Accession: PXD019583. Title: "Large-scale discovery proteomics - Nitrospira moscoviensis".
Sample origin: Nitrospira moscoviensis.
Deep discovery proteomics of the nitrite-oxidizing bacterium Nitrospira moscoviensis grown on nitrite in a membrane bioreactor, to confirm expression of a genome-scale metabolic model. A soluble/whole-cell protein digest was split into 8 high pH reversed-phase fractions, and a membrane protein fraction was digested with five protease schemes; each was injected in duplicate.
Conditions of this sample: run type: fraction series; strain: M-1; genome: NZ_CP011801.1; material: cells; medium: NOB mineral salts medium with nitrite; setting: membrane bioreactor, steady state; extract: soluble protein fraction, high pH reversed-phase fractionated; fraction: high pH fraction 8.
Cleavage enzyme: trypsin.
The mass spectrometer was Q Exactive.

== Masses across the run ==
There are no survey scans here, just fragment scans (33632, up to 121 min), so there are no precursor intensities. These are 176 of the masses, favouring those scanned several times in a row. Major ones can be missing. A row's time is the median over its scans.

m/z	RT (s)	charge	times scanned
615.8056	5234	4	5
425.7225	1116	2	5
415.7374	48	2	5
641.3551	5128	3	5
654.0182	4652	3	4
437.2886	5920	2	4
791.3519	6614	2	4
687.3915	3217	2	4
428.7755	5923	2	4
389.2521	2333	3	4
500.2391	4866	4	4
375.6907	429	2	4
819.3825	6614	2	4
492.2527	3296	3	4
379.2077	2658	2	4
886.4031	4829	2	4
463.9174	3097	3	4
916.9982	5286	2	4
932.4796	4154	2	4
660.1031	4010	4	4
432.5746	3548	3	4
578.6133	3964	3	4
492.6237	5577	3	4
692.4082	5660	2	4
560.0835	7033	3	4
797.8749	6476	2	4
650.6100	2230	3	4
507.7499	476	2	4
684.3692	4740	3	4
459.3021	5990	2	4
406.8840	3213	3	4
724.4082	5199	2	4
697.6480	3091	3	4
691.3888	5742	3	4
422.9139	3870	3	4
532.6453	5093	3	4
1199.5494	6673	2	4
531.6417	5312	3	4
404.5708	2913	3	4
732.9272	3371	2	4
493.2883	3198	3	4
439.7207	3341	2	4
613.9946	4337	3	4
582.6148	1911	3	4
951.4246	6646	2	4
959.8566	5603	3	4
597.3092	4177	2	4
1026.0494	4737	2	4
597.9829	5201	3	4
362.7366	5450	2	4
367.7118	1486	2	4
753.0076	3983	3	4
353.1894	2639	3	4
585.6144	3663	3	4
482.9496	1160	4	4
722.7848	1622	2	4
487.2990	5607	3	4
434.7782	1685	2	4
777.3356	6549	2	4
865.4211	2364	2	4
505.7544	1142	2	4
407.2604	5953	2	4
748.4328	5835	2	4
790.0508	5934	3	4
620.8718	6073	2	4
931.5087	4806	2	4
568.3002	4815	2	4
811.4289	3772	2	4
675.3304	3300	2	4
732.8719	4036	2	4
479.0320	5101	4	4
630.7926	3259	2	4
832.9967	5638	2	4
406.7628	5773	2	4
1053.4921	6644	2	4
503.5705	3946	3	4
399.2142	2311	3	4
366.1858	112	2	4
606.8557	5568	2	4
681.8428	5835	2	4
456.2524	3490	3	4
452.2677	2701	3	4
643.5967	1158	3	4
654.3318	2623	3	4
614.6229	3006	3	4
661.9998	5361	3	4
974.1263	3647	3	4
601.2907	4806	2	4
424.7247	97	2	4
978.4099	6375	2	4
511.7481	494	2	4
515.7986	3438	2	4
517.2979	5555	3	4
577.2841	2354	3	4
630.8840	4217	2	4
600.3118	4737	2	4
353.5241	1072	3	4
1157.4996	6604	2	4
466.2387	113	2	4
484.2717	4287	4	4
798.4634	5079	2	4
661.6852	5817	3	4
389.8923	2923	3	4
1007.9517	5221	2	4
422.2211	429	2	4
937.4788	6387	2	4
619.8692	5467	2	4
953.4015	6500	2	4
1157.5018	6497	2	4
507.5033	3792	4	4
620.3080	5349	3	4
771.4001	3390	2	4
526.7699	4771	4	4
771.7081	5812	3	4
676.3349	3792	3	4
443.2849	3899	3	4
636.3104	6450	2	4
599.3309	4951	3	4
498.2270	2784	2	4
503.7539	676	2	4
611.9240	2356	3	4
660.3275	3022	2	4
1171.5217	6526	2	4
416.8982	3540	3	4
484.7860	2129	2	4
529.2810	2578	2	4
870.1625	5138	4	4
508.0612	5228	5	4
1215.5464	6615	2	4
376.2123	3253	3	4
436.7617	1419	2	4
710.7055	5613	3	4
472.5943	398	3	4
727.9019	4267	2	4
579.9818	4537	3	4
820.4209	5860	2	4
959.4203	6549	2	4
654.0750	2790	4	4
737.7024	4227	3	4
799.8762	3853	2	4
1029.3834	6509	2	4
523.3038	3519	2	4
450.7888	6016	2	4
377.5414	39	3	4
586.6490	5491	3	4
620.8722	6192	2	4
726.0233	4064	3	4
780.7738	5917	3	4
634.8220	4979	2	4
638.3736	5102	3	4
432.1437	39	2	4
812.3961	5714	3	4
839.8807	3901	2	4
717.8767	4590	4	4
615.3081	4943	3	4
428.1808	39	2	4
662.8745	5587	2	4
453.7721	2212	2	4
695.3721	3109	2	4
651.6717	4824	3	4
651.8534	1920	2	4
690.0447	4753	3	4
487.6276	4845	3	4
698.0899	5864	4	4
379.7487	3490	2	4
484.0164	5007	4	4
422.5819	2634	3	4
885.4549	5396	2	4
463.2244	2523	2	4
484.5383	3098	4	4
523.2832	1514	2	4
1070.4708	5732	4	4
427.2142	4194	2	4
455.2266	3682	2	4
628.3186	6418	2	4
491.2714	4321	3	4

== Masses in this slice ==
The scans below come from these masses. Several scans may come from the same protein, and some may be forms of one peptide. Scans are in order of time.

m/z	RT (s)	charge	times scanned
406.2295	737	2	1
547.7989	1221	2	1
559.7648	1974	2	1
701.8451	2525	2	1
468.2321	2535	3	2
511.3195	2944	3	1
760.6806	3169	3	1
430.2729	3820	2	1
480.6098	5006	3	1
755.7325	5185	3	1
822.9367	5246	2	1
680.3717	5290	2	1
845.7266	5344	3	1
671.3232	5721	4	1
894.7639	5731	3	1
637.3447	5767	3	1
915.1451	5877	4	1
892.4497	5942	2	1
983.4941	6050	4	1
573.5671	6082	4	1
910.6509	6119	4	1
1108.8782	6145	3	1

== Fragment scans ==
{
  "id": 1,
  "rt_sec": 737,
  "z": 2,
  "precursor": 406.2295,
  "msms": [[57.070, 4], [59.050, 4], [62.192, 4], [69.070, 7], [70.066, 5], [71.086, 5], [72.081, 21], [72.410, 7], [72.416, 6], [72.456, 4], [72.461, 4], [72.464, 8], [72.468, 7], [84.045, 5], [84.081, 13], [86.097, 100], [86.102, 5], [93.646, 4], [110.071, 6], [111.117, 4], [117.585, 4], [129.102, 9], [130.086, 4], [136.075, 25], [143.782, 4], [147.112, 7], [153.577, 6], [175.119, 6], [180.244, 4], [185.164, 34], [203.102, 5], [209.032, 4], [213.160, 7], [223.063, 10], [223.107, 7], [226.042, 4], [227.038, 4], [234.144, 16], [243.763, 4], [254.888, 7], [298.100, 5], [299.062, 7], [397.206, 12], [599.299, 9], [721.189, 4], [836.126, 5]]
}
Fragment assignments: y1 +K (147.112), y2 +S (234.144), y3 +Y (397.206), y5 +TT (599.299), b2 +IV (213.160), y1-18 (129.102), y1-17 (130.086), a2 (185.164), internal-TT (203.102), imm(V) (72.081), imm(K-17) (84.081), imm(L/I) (86.097), imm(Y) (136.075)
Proposed sequence: IVTTYSK
Estimated confidence: 0.95
From: Glutamine-dependent NAD(+) synthetase (nadE, A0A0K2G9R3)

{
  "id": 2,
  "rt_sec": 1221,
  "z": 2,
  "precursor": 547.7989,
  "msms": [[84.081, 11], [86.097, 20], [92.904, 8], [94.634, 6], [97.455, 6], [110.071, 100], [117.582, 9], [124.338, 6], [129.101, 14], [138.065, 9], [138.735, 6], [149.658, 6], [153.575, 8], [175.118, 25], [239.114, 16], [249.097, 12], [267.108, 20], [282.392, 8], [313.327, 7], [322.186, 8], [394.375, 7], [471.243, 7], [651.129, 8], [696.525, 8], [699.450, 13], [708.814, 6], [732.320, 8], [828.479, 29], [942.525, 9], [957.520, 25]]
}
Fragment assignments: y1 +R (175.118), y6 (699.450), y7 +E (828.479), y8 +E (957.520), b2 +HE (267.108), b2-18 (249.097), a2 (239.114), imm(L/I) (86.097), imm(H) (110.071)
Proposed sequence: HEEILVAQR
Estimated confidence: 0.99
From: Uncharacterized protein (NITMOv2_3123, A0A0K2GFZ0)

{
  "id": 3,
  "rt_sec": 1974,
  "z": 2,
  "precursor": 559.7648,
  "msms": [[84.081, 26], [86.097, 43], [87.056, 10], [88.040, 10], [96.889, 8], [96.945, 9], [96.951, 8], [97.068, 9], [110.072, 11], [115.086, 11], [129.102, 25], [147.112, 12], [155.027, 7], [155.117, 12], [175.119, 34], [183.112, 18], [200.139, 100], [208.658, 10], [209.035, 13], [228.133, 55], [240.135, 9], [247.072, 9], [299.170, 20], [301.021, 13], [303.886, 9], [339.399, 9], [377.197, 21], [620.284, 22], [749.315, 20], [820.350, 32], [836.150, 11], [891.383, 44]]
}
Fragment assignments: y1 +R (175.119), y3 +MA (377.197), y6 +GAD (620.284), y7 +E (749.315), y8 +A (820.350), y9 +A (891.383), b2 +NL (228.133), b3 +A (299.170), a1 (87.056), a2 (200.139), internal-DM (247.072), imm(L/I) (86.097), imm(D) (88.040)
Proposed sequence: NLAAEGADMAR
Estimated confidence: 0.99
From: UDP-N-acetylglucosamine 2-epimerase-like protein (NITMOv2_3399, A0A0K2GFR0)

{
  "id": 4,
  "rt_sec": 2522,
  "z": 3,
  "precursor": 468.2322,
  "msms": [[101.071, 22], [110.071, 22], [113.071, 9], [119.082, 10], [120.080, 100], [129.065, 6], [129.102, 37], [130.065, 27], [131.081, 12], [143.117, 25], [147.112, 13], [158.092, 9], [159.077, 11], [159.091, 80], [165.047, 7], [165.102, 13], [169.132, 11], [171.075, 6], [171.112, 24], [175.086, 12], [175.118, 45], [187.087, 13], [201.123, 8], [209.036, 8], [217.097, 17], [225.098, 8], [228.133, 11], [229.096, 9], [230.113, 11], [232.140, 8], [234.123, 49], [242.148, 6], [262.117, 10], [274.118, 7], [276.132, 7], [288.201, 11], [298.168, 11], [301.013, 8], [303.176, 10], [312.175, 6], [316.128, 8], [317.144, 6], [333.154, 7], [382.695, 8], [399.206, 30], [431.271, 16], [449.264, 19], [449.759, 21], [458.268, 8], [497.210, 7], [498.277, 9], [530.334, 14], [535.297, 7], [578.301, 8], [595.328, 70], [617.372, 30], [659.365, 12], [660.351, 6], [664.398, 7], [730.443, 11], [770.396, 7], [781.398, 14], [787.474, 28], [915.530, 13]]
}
Fragment assignments: y1 +R (175.118), y2 +H (312.175), y3 +S (399.206), y4 +V (498.277), y5 +P (595.328), y5^2 (298.168), y6 +W (781.398), b2 +AS (159.077), y1-17 (158.092), y5-17 (578.301), y6-17^2 (382.695), a2 (131.081), internal-SH (225.098), internal-TQ (230.113), internal-STQ (317.144), imm(Q) (101.071), imm(H) (110.071), imm(F) (120.080), imm(W) (159.091)
Proposed sequence: ASTQSFWPVSHR
Estimated confidence: 0.99
From: Uncharacterized protein (NITMOv2_4300, A0A0K2GJ63)
Further peaks fit a co-eluting peptide: NFAGVQGLSVKAGR (3+, m/z 468.60): y2 (232.140), b2 (262.117), y3 (303.176), b3 (333.154), y4 (431.271), y6 (617.372), y8 (787.474), y9 (915.530)

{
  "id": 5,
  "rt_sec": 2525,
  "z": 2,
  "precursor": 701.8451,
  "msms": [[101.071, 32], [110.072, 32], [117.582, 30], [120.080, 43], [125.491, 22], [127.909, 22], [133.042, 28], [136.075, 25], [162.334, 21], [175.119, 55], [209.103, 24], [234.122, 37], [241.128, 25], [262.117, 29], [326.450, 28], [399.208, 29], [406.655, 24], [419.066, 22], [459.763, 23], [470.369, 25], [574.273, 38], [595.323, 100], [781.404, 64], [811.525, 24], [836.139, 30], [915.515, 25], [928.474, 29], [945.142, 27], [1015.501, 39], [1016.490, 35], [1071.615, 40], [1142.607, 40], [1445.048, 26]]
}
Same neutral mass as scan 4, at another charge and at about the same time. The peaks in common include that scan's y1, y3, y5 and y6.
Fragment assignments: y1 +R (175.119), y3 +SH (399.208), y5 +PV (595.323), y6 +W (781.404), y7 +F (928.474), y8 +S (1015.501), imm(Q) (101.071), imm(H) (110.072), imm(F) (120.080)
Proposed sequence: ASTQSFWPVSHR
Estimated confidence: 0.99
From: Uncharacterized protein (NITMOv2_4300, A0A0K2GJ63)

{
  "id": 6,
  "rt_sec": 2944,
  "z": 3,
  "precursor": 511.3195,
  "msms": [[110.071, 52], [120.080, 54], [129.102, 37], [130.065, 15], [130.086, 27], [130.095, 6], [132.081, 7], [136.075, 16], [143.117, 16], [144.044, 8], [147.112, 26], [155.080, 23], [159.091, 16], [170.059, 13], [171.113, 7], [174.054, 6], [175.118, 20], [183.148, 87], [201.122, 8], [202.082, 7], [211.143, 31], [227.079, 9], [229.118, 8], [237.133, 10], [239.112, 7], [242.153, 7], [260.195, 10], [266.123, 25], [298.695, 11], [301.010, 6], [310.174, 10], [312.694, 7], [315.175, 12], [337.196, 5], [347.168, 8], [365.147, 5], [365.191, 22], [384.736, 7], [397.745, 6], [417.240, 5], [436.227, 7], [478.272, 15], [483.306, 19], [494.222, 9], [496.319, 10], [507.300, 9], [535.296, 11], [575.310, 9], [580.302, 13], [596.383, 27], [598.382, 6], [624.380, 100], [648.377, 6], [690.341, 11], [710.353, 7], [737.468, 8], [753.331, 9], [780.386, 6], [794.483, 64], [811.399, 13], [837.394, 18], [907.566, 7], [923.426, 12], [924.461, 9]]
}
Fragment assignments: no assignments
Proposed sequence: no confident match

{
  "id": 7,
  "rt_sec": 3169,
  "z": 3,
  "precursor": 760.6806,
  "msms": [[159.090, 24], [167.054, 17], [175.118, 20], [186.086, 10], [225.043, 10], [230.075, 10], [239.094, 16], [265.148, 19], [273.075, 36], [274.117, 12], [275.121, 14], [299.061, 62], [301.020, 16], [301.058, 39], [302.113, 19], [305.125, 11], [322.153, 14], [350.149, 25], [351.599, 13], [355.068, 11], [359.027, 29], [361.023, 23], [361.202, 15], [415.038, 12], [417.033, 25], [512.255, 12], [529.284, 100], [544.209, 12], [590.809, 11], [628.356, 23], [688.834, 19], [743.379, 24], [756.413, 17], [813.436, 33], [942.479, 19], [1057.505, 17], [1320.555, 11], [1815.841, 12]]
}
Fragment assignments: y1 +R (175.118), y2 +W (361.202), y4 +PA (529.284), y4^2 (265.148), y5 +V (628.356), y6 +Q (756.413), y7 +G (813.436), y8 +E (942.479), y9 +D (1057.505), y4-17 (512.255), b12-18 (1320.555), imm(W) (159.090)
Proposed sequence: VKEGTFTNC(+57.02)DADEGQVPAWR
Estimated confidence: 0.90
From: LPS-assembly protein LptD (NITMOv2_1443, A0A0K2GA99)

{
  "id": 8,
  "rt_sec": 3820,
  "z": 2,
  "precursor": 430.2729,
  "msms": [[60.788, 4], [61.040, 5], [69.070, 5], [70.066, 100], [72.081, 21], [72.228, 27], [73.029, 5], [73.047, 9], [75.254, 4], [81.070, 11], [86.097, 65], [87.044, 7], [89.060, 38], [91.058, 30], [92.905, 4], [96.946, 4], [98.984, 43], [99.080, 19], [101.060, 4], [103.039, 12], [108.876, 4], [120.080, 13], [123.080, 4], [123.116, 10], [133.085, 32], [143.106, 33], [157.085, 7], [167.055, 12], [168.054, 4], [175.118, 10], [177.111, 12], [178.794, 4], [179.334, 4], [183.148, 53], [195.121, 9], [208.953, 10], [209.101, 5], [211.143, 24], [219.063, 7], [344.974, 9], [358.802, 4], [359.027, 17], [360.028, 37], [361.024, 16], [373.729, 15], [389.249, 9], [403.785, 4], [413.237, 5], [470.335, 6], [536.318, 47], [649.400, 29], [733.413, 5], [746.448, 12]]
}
Fragment assignments: y1 +R (175.118), y3 +TL (389.249), y4 +F (536.318), y5 +L (649.400), y6 +P (746.448), y6^2 (373.729), b2 +LP (211.143), a2 (183.148), imm(P) (70.066), imm(L/I) (86.097), imm(F) (120.080)
Proposed sequence: LPLFTLR
Estimated confidence: 0.99
From: Glutamine-dependent NAD(+) synthetase (nadE, A0A0K2G9R3)

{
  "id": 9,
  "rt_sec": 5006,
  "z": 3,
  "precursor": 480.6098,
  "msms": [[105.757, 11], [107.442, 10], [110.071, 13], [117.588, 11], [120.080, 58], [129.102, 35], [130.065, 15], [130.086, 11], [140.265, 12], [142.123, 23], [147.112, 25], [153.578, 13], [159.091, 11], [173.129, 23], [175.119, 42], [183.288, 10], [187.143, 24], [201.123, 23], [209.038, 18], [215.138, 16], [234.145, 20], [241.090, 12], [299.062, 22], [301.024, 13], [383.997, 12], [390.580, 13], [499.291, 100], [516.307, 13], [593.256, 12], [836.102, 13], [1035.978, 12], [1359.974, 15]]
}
Fragment assignments: y1 +R (175.119), y4 +LID (516.307), y8^2 (499.291), b2 +LT (215.138), a2 (187.143)
Proposed sequence: LTLDPLRDLIDR
Estimated confidence: 0.90
From: VWFA domain-containing protein (NITMOv2_4068, A0A0K2GIM2)

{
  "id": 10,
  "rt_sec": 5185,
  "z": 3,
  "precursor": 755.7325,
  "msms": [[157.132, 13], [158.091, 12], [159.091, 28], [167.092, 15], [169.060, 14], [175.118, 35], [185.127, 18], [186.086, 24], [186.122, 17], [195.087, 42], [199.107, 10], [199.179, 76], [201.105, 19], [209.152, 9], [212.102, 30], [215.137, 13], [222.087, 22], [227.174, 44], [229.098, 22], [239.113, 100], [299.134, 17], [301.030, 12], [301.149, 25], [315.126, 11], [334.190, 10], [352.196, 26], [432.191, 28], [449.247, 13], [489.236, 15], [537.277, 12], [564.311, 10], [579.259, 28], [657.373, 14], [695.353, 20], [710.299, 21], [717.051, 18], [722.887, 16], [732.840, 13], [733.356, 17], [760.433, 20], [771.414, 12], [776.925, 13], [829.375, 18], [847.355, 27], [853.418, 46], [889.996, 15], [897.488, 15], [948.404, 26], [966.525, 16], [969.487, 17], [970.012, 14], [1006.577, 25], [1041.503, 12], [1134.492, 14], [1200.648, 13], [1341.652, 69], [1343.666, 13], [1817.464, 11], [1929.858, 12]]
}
Fragment assignments: y1 +R (175.118), y4 +EFL (564.311), y5 +M (695.353), y7 +GT (853.418), y11 (1341.652), y17^2 (969.487), b2 +LI (227.174), y1-17 (158.091), b15-18^2 (776.925), a2 (199.179), internal-PNS (299.134)
Proposed sequence: LITPNSLGKPDYIGTMEFLR
Estimated confidence: 0.90
From: VWFA domain-containing protein (NITMOv2_4068, A0A0K2GIM2)

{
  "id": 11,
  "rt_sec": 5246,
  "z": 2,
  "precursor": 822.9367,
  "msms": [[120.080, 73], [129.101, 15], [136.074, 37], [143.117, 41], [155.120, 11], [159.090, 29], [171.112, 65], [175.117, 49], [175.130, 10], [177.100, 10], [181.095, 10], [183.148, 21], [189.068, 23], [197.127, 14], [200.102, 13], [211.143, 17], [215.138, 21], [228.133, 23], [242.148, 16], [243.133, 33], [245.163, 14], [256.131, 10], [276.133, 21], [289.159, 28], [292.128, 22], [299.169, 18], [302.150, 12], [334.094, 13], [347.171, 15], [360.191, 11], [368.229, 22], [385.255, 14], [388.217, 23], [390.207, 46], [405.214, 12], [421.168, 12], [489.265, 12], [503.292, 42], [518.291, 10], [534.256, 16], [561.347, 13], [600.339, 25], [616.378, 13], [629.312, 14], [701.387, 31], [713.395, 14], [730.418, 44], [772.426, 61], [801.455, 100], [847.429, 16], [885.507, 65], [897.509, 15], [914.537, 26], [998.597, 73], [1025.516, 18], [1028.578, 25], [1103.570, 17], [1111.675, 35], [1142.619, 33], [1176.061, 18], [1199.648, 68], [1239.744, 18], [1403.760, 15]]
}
Fragment assignments: y1 +R (175.117), y3 +GG (289.159), y4 +T (390.207), y5 +L (503.292), y6 +I (616.378), y7 +N (730.418), y8 +A (801.455), y9 +L (914.537), y10 +N (1028.578), y11 +N (1142.619), y12 +G (1199.648), b2 +AV (171.112), b3 +A (242.148), b4 +G (299.169), y7-17 (713.395), y9-17 (897.509), a2 (143.117), internal-LT-18 (197.127), internal-LT (215.138), internal-NL (228.133), internal-AGF (276.133), imm(F) (120.080)
Proposed sequence: AVAGFGNNLANILTGGR
Estimated confidence: 0.90
From: Haemolysin-type calcium binding-related domain-containing protein (NITMOv2_1155, A0A0K2G9D8)

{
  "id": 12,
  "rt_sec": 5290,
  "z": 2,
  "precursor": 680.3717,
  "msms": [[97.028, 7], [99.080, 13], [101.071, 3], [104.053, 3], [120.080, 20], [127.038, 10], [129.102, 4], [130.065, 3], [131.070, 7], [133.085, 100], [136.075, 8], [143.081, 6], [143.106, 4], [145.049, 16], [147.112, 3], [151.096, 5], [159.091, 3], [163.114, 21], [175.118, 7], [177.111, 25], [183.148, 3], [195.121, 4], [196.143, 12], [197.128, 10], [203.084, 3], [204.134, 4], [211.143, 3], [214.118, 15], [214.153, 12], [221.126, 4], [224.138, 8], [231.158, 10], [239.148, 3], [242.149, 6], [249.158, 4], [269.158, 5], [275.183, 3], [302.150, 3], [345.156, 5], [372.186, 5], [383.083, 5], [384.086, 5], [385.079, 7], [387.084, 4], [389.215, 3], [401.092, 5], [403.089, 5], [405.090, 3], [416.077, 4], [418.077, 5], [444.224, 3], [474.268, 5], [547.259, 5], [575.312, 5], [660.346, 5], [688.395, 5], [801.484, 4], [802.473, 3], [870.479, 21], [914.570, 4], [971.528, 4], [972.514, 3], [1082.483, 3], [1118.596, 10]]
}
Fragment assignments: y1 +R (175.118), y4 +WGE (547.259), y5 +L (660.346), y7 +PL (870.479), y8 +T (971.528), y9 +F (1118.596), b2 +QL (242.149), b3 +F (389.215), b2-18 (224.138), b3-17 (372.186), a1 (101.071), a2 (214.153), imm(F) (120.080), imm(W) (159.091)
Proposed sequence: QLFTPLLWGER
Estimated confidence: 0.99
From: LPS-assembly protein LptD (NITMOv2_1443, A0A0K2GA99)

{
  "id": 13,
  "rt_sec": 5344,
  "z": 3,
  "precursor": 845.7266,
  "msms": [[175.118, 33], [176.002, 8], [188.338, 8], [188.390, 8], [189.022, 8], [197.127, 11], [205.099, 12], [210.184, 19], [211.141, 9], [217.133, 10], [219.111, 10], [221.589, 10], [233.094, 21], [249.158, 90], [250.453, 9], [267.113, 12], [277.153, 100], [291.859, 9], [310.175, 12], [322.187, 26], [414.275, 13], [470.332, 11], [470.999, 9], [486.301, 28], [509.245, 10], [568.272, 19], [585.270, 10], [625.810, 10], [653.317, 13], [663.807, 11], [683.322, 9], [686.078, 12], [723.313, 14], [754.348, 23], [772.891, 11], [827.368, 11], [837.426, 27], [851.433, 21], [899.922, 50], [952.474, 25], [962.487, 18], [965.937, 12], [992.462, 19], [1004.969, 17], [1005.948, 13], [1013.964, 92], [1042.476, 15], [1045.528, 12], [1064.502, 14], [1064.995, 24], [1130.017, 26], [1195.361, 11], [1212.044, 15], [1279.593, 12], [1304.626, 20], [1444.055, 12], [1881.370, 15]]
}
Fragment assignments: no assignments
Proposed sequence: unknown

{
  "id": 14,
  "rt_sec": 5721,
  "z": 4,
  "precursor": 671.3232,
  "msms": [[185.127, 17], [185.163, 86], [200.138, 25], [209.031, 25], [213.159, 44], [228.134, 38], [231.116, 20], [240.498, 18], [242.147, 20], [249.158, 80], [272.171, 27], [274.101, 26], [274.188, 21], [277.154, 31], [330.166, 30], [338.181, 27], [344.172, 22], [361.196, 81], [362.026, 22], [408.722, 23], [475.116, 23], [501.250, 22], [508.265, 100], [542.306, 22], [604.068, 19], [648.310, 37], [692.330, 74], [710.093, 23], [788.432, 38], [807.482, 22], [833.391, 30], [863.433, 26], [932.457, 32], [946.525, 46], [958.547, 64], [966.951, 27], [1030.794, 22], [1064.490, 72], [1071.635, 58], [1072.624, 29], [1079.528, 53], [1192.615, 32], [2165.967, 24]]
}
Fragment assignments: y2 +YR (338.181), y3 +Y (501.250), y4 +F (648.310), y6 +GQ (833.391), y7 +V (932.457), y8 +F (1079.528), y9 +L (1192.615), b2 +IQ (242.147)
Proposed sequence: IQEC(+57.02)HDWLAQAHLFVGQFYYR at M+1
Estimated confidence: 0.90
From: Outer membrane lipoprotein BamD-like domain-containing protein (NITMOv2_0710, A0A0K2G847)

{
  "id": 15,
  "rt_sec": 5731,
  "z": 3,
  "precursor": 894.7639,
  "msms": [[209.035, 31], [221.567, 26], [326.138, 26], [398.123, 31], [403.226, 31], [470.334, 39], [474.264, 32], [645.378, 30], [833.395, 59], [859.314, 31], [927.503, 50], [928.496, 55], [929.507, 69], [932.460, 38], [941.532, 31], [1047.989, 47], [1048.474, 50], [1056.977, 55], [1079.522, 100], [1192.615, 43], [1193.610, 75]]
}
Fragment assignments: y6 (833.395), y7 +V (932.460), y8 +F (1079.522), y9 +L (1192.615), y9 iso1 (1193.610)
Proposed sequence: IQEC(+57.02)HDWLAQAHLFVGQFYYR at M+1
Estimated confidence: 0.60
From: Outer membrane lipoprotein BamD-like domain-containing protein (NITMOv2_0710, A0A0K2G847), if the peptide is right

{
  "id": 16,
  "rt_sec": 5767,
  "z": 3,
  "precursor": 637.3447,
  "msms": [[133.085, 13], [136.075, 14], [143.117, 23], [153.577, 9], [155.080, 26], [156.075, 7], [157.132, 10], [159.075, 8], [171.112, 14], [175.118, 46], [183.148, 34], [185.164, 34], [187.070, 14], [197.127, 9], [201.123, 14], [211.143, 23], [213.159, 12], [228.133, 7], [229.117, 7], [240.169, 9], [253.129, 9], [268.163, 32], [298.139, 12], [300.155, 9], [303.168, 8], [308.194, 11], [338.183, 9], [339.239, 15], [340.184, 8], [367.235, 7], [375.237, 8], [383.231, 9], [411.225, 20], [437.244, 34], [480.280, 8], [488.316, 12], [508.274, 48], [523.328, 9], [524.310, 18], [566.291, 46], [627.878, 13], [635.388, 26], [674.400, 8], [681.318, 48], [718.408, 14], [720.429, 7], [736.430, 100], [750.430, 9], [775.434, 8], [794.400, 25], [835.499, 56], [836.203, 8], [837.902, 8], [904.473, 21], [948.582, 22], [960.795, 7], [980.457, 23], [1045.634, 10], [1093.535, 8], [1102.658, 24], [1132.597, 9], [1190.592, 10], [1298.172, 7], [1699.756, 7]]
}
Fragment assignments: y1 +R (175.118), y2 +Y (338.183), y3 +V (437.244), y4 +E (566.291), y5 +D (681.318), y6 +L (794.400), y8 +GE (980.457), y9 +L (1093.535), y10 +P (1190.592), b2 +LV (213.159), b7 (720.429), a2 (185.164), internal-PLG (268.163), internal-EAP (298.139), internal-LGE (300.155), internal-PPL (308.194), internal-PLE (340.184), internal-PPLEA (508.274), imm(Y) (136.075)
Proposed sequence: LVPPLEAPLGELDEVYR
Estimated confidence: 0.99
From: Glutamine-dependent NAD(+) synthetase (nadE, A0A0K2G9R3)

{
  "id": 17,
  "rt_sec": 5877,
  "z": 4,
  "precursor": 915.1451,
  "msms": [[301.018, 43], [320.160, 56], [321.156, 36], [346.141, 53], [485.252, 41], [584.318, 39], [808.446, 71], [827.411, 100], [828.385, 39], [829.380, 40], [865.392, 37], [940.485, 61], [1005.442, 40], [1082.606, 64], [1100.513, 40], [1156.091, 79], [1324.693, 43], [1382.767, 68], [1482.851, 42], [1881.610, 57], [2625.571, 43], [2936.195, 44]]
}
Fragment assignments: y3 +FYR (485.252), y4 +V (584.318), y6 +NE (827.411), y7 +L (940.485), y8 +C(+57.02) (1100.513), b15^2 (865.392), y2-17 (321.156)
Proposed sequence: ASTQSFWPVSHRDDDFWVC(+57.02)M(+15.99)SC(+57.02)LNEVFYR at M+2
Estimated confidence: 0.50
From: Uncharacterized protein (NITMOv2_4300, A0A0K2GJ63), if the peptide is right

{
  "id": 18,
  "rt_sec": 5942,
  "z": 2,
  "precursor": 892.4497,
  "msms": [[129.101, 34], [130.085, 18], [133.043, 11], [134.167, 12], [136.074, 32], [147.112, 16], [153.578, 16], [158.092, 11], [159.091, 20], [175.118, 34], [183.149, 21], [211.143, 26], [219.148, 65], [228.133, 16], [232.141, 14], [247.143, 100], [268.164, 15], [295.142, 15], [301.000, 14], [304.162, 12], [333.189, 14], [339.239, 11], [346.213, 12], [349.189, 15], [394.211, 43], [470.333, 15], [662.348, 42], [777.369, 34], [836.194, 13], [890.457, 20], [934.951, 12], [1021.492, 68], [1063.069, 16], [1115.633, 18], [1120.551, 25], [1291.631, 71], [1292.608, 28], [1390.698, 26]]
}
Fragment assignments: y1 +R (175.118), y3 +AS (333.189), y6 +SLE (662.348), y7 +D (777.369), y8 +I (890.457), y9 +M (1021.492), y10 +V (1120.551), y12 +GN (1291.631), y13 +V (1390.698), b2 +VF (247.143), b3 +F (394.211), y1-17 (158.092), a2 (219.148), internal-FF (295.142)
Proposed sequence: VFFVGNVMIDSLEASR
Estimated confidence: 0.99
From: UDP-N-acetylglucosamine 2-epimerase-like protein (NITMOv2_3399, A0A0K2GFR0)

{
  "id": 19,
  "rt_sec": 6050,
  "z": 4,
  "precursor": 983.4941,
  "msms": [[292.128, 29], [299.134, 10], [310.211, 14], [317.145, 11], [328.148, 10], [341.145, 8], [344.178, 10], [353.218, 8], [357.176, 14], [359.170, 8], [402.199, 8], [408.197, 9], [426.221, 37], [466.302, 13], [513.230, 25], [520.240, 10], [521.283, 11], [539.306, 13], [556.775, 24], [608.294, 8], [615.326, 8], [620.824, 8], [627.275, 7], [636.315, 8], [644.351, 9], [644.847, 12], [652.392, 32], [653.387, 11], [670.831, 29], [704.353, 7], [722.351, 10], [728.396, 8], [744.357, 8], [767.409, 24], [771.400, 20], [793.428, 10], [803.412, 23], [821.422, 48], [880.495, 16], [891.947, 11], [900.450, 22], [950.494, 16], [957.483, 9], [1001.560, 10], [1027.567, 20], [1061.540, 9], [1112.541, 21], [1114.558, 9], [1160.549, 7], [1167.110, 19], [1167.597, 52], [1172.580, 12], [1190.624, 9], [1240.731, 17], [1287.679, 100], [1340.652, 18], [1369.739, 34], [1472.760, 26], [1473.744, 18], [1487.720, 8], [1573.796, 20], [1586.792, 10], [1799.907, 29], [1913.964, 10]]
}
Fragment assignments: y4 (426.221), y5 +I (539.306), y6 +L (652.392), y7 +D (767.409), y8 +L (880.495), y9 +F (1027.567), y10 +Y (1190.624), y11 +P (1287.679), y11^2 (644.351), y13 +GQ (1472.760), y14 +T (1573.796), y16 +PE (1799.907), y16^2 (900.450), y17 +N (1913.964), y17^2 (957.483), b6 (521.283), b9 +GGS (722.351), b10 +V (821.422), b12 +YQ (1112.541), b12^2 (556.775), b14 +LD (1340.652), b14^2 (670.831), b15 +F (1487.720), b15^2 (744.357), b16 +V (1586.792), y16-17^2 (891.947), b9-18 (704.353), b10-18 (803.412), a10 (793.428), internal-YQ (292.128), internal-STQ-18 (299.134), internal-STQ (317.145), internal-PET (328.148), internal-NPE (341.145), internal-QLD (357.176), internal-PETGQ (513.230), internal-YQLD (520.240), y11^2 iso1 (644.847)
Proposed sequence: LGGGHVGGSVYQLDFVSTQINPETGQPYFLDLIGGHR at M+2
Estimated confidence: 0.85
Runners-up: LGGGHVGGSVYQLDFVSTQ(+0.98)INPETGQPYFLDLIGGHR at M+1 0.10
A deamidated peptide is hard to tell from a heavier isotope of the unmodified one.
From: Haemolysin-type calcium binding-related domain-containing protein (NITMOv2_1155, A0A0K2G9D8)

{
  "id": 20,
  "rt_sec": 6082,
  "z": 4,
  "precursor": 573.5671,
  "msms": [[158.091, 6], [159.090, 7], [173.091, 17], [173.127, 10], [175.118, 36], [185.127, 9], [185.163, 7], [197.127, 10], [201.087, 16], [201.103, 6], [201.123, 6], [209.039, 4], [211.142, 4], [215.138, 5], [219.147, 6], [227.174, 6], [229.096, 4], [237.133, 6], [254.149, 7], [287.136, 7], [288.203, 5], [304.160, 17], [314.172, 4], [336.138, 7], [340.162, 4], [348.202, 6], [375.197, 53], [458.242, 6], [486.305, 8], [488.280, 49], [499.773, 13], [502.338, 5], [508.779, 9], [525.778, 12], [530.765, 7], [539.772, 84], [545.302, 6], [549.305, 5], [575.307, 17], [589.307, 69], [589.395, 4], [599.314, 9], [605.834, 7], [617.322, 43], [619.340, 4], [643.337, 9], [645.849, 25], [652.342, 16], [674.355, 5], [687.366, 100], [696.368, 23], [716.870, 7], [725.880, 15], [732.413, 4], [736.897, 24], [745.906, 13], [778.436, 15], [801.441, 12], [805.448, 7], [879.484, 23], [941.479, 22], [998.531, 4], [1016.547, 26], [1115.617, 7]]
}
Fragment assignments: y1 +R (175.118), y2 +E (304.160), y3 +A (375.197), y4 +L (488.280), y5 +E (617.322), y7 +LA (801.441), b9 (941.479), b10^2 +H (539.772), b11^2 +V (589.307), b12^2 +I (645.849), b13^2 +T (696.368), b14^2 +V (745.906), y1-17 (158.091), y2-17 (287.136), y5-18 (599.314), b10-18^2 (530.765), b13-18^2 (687.366), b14-18^2 (736.897), internal-AE-28 (173.091), internal-TV-28 (173.127), internal-LA (185.127), internal-IT-18 (197.127), internal-AE (201.087), internal-TV (201.123), internal-IT (215.138), internal-HV (237.133), internal-LAE (314.172)
Proposed sequence: YPRPAGGLEHVITVLAELAER
Estimated confidence: 0.99
From: Uncharacterized protein (NITMOv2_3123, A0A0K2GFZ0)

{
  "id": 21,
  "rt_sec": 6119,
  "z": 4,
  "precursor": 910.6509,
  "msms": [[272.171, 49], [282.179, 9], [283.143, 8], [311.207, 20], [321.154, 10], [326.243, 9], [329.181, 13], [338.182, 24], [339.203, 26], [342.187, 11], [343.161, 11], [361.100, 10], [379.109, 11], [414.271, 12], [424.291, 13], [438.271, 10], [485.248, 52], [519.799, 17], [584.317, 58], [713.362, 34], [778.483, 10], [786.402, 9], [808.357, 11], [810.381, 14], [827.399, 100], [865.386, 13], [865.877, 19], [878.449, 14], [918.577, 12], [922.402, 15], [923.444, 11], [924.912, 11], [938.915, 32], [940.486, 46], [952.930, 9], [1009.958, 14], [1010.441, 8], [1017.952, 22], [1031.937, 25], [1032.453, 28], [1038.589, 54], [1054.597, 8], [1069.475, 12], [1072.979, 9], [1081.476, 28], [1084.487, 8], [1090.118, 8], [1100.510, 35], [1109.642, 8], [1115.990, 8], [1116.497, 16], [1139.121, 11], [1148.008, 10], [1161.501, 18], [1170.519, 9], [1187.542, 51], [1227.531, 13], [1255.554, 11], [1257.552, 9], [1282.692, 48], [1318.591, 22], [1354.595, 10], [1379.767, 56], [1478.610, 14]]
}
Fragment assignments: y2 +YR (338.182), y3 +F (485.248), y4 +V (584.317), y5 +E (713.362), y6 +N (827.399), y7 +L (940.486), y8 +C(+57.02) (1100.510), y9 +S (1187.542), y10 +M (1318.591), y11 +C(+57.02) (1478.610), b7 (808.357), b15^2 (865.386), b16^2 +F (938.915), b17^2 +W (1031.937), b18^2 +V (1081.476), b19^2 +C(+57.02) (1161.501), y2-17 (321.154), y6-17 (810.381), y7-17 (923.444), y9-17 (1170.519), b18-17^2 (1072.979), internal-NEV (343.161), internal-C(+57.02)MS-18 (361.100), internal-C(+57.02)MS (379.109)
Proposed sequence: ASTQSFWPVSHRDDDFWVC(+57.02)MSC(+57.02)LNEVFYR
Estimated confidence: 0.99
From: Uncharacterized protein (NITMOv2_4300, A0A0K2GJ63)

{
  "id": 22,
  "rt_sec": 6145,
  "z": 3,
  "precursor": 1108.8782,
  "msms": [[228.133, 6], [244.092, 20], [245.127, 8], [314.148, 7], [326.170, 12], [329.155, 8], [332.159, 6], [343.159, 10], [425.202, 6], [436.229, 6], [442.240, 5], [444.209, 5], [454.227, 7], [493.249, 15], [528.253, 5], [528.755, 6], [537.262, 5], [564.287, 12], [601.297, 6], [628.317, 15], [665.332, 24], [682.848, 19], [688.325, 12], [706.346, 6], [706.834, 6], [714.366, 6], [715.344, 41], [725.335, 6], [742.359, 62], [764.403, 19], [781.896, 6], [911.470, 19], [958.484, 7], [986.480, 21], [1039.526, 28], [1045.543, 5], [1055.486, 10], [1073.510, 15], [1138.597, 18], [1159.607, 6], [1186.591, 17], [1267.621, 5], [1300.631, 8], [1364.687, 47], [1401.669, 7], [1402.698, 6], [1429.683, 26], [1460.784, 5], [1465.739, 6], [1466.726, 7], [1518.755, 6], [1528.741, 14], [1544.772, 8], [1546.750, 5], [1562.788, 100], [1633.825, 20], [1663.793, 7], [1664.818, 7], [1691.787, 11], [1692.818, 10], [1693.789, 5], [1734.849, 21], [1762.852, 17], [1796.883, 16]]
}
Fragment assignments: y4 (436.229), y5 +G (493.249), y6 +A (564.287), y7 +T (665.332), y8 +V (764.403), y9 +F (911.470), y10 +Q (1039.526), y11 +V (1138.597), y12 +E (1267.621), y13 +P (1364.687), y13^2 (682.848), y14 +T (1465.739), y15 +P (1562.788), y15^2 (781.896), y16 +A (1633.825), y17 +Y (1796.883), b3 +RGD (329.155), b4 +I (442.240), b5 +W (628.317), b6 +N (742.359), b8 +PF (986.480), b9 +S (1073.510), b9^2 (537.262), b10 +L (1186.591), b11 +N (1300.631), b12 +E (1429.683), b12^2 (715.344), b13 +V (1528.741), b14 +Y (1691.787), b15 +A (1762.852), y15-18 (1544.772), b6-17 (725.335), b9-18 (1055.486), b9-18^2 (528.253), b12-18^2 (706.346), b12-17^2 (706.834), a6 (714.366), a8 (958.484), a15 (1734.849), internal-LN (228.133), internal-NE (244.092), internal-PF (245.127), internal-PFS-18 (314.148), internal-PEV (326.170), internal-PFS (332.159), internal-NEV (343.159), internal-PTPE (425.202), internal-SLNE (444.209), internal-PEVQ (454.227), internal-PEVQF (601.297), internal-PFSLNE (688.325), b9-18^2 iso1 (528.755)
Proposed sequence: RGDIWNPFSLNEVYAPTPEVQFVTAGGGFR
Estimated confidence: 0.99
From: LPS-assembly protein LptD (NITMOv2_1443, A0A0K2GA99)

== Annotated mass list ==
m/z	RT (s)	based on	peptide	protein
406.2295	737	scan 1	IVTTYSK	nadE
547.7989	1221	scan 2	HEEILVAQR	Uncharacterized protein (A0A0K2GFZ0)
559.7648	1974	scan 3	NLAAEGADMAR	UDP-N-acetylglucosamine 2-epimerase-like protein (A0A0K2GFR0)
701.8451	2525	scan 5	ASTQSFWPVSHR	Uncharacterized protein (A0A0K2GJ63)
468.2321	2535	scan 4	ASTQSFWPVSHR	Uncharacterized protein (A0A0K2GJ63)
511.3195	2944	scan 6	no label	-
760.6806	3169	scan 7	VKEGTFTNC(+57.02)DADEGQVPAWR	LPS-assembly protein LptD (A0A0K2GA99)
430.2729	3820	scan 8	LPLFTLR	nadE
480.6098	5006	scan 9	LTLDPLRDLIDR	VWFA domain-containing protein (A0A0K2GIM2)
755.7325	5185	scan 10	LITPNSLGKPDYIGTMEFLR	VWFA domain-containing protein (A0A0K2GIM2)
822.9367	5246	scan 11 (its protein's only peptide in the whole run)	AVAGFGNNLANILTGGR	Haemolysin-type calcium binding-related domain-containing protein (A0A0K2G9D8) (rests on one peptide)
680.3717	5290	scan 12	QLFTPLLWGER	LPS-assembly protein LptD (A0A0K2GA99)
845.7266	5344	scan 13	no label	-
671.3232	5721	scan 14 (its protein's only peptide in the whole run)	IQEC(+57.02)HDWLAQAHLFVGQFYYR at M+1	Outer membrane lipoprotein BamD-like domain-containing protein (A0A0K2G847) (rests on one peptide)
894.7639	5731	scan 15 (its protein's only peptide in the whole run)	IQEC(+57.02)HDWLAQAHLFVGQFYYR at M+1 (uncertain)	Outer membrane lipoprotein BamD-like domain-containing protein (A0A0K2G847), if the peptide is right (rests on one peptide)
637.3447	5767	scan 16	LVPPLEAPLGELDEVYR	nadE
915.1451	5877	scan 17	ASTQSFWPVSHRDDDFWVC(+57.02)M(+15.99)SC(+57.02)LNEVFYR at M+2 (uncertain)	Uncharacterized protein (A0A0K2GJ63), if the peptide is right
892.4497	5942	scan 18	VFFVGNVMIDSLEASR	UDP-N-acetylglucosamine 2-epimerase-like protein (A0A0K2GFR0)
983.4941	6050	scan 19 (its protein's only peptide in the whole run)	LGGGHVGGSVYQLDFVSTQINPETGQPYFLDLIGGHR at M+2	Haemolysin-type calcium binding-related domain-containing protein (A0A0K2G9D8) (rests on one peptide)
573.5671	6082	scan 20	YPRPAGGLEHVITVLAELAER	Uncharacterized protein (A0A0K2GFZ0)
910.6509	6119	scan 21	ASTQSFWPVSHRDDDFWVC(+57.02)MSC(+57.02)LNEVFYR	Uncharacterized protein (A0A0K2GJ63)
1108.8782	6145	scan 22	RGDIWNPFSLNEVYAPTPEVQFVTAGGGFR	LPS-assembly protein LptD (A0A0K2GA99)

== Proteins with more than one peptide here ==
- Scans 1, 8 and 16: 3 peptides of Glutamine-dependent NAD(+) synthetase (nadE, A0A0K2G9R3). These scans cover residues 121-127, 148-154 and 301-317 of its 590 residues.
- Scans 2 and 20: 2 peptides of Uncharacterized protein (NITMOv2_3123, A0A0K2GFZ0). These scans cover residues 169-189 and 202-210 of its 268 residues.
- Scans 3 and 18: 2 peptides of UDP-N-acetylglucosamine 2-epimerase-like protein (NITMOv2_3399, A0A0K2GFR0). These scans cover residues 154-180 of its 372 residues.
- Scans 4, 5 and 21: 2 peptides of Uncharacterized protein (NITMOv2_4300, A0A0K2GJ63). These scans cover residues 2-30 of its 90 residues. Scan 17 may belong here too.
- Scans 7, 12 and 22: 3 peptides of LPS-assembly protein LptD (NITMOv2_1443, A0A0K2GA99). These scans cover residues 149-168, 679-708 and 781-791 of its 813 residues.
- Scans 9 and 10: 2 peptides of VWFA domain-containing protein (NITMOv2_4068, A0A0K2GIM2). These scans cover residues 199-218 and 434-445 of its 1006 residues.
- Scans 11 and 19: 2 peptides of Haemolysin-type calcium binding-related domain-containing protein (NITMOv2_1155, A0A0K2G9D8). These scans cover residues 222-258 and 2072-2088 of its 3578 residues.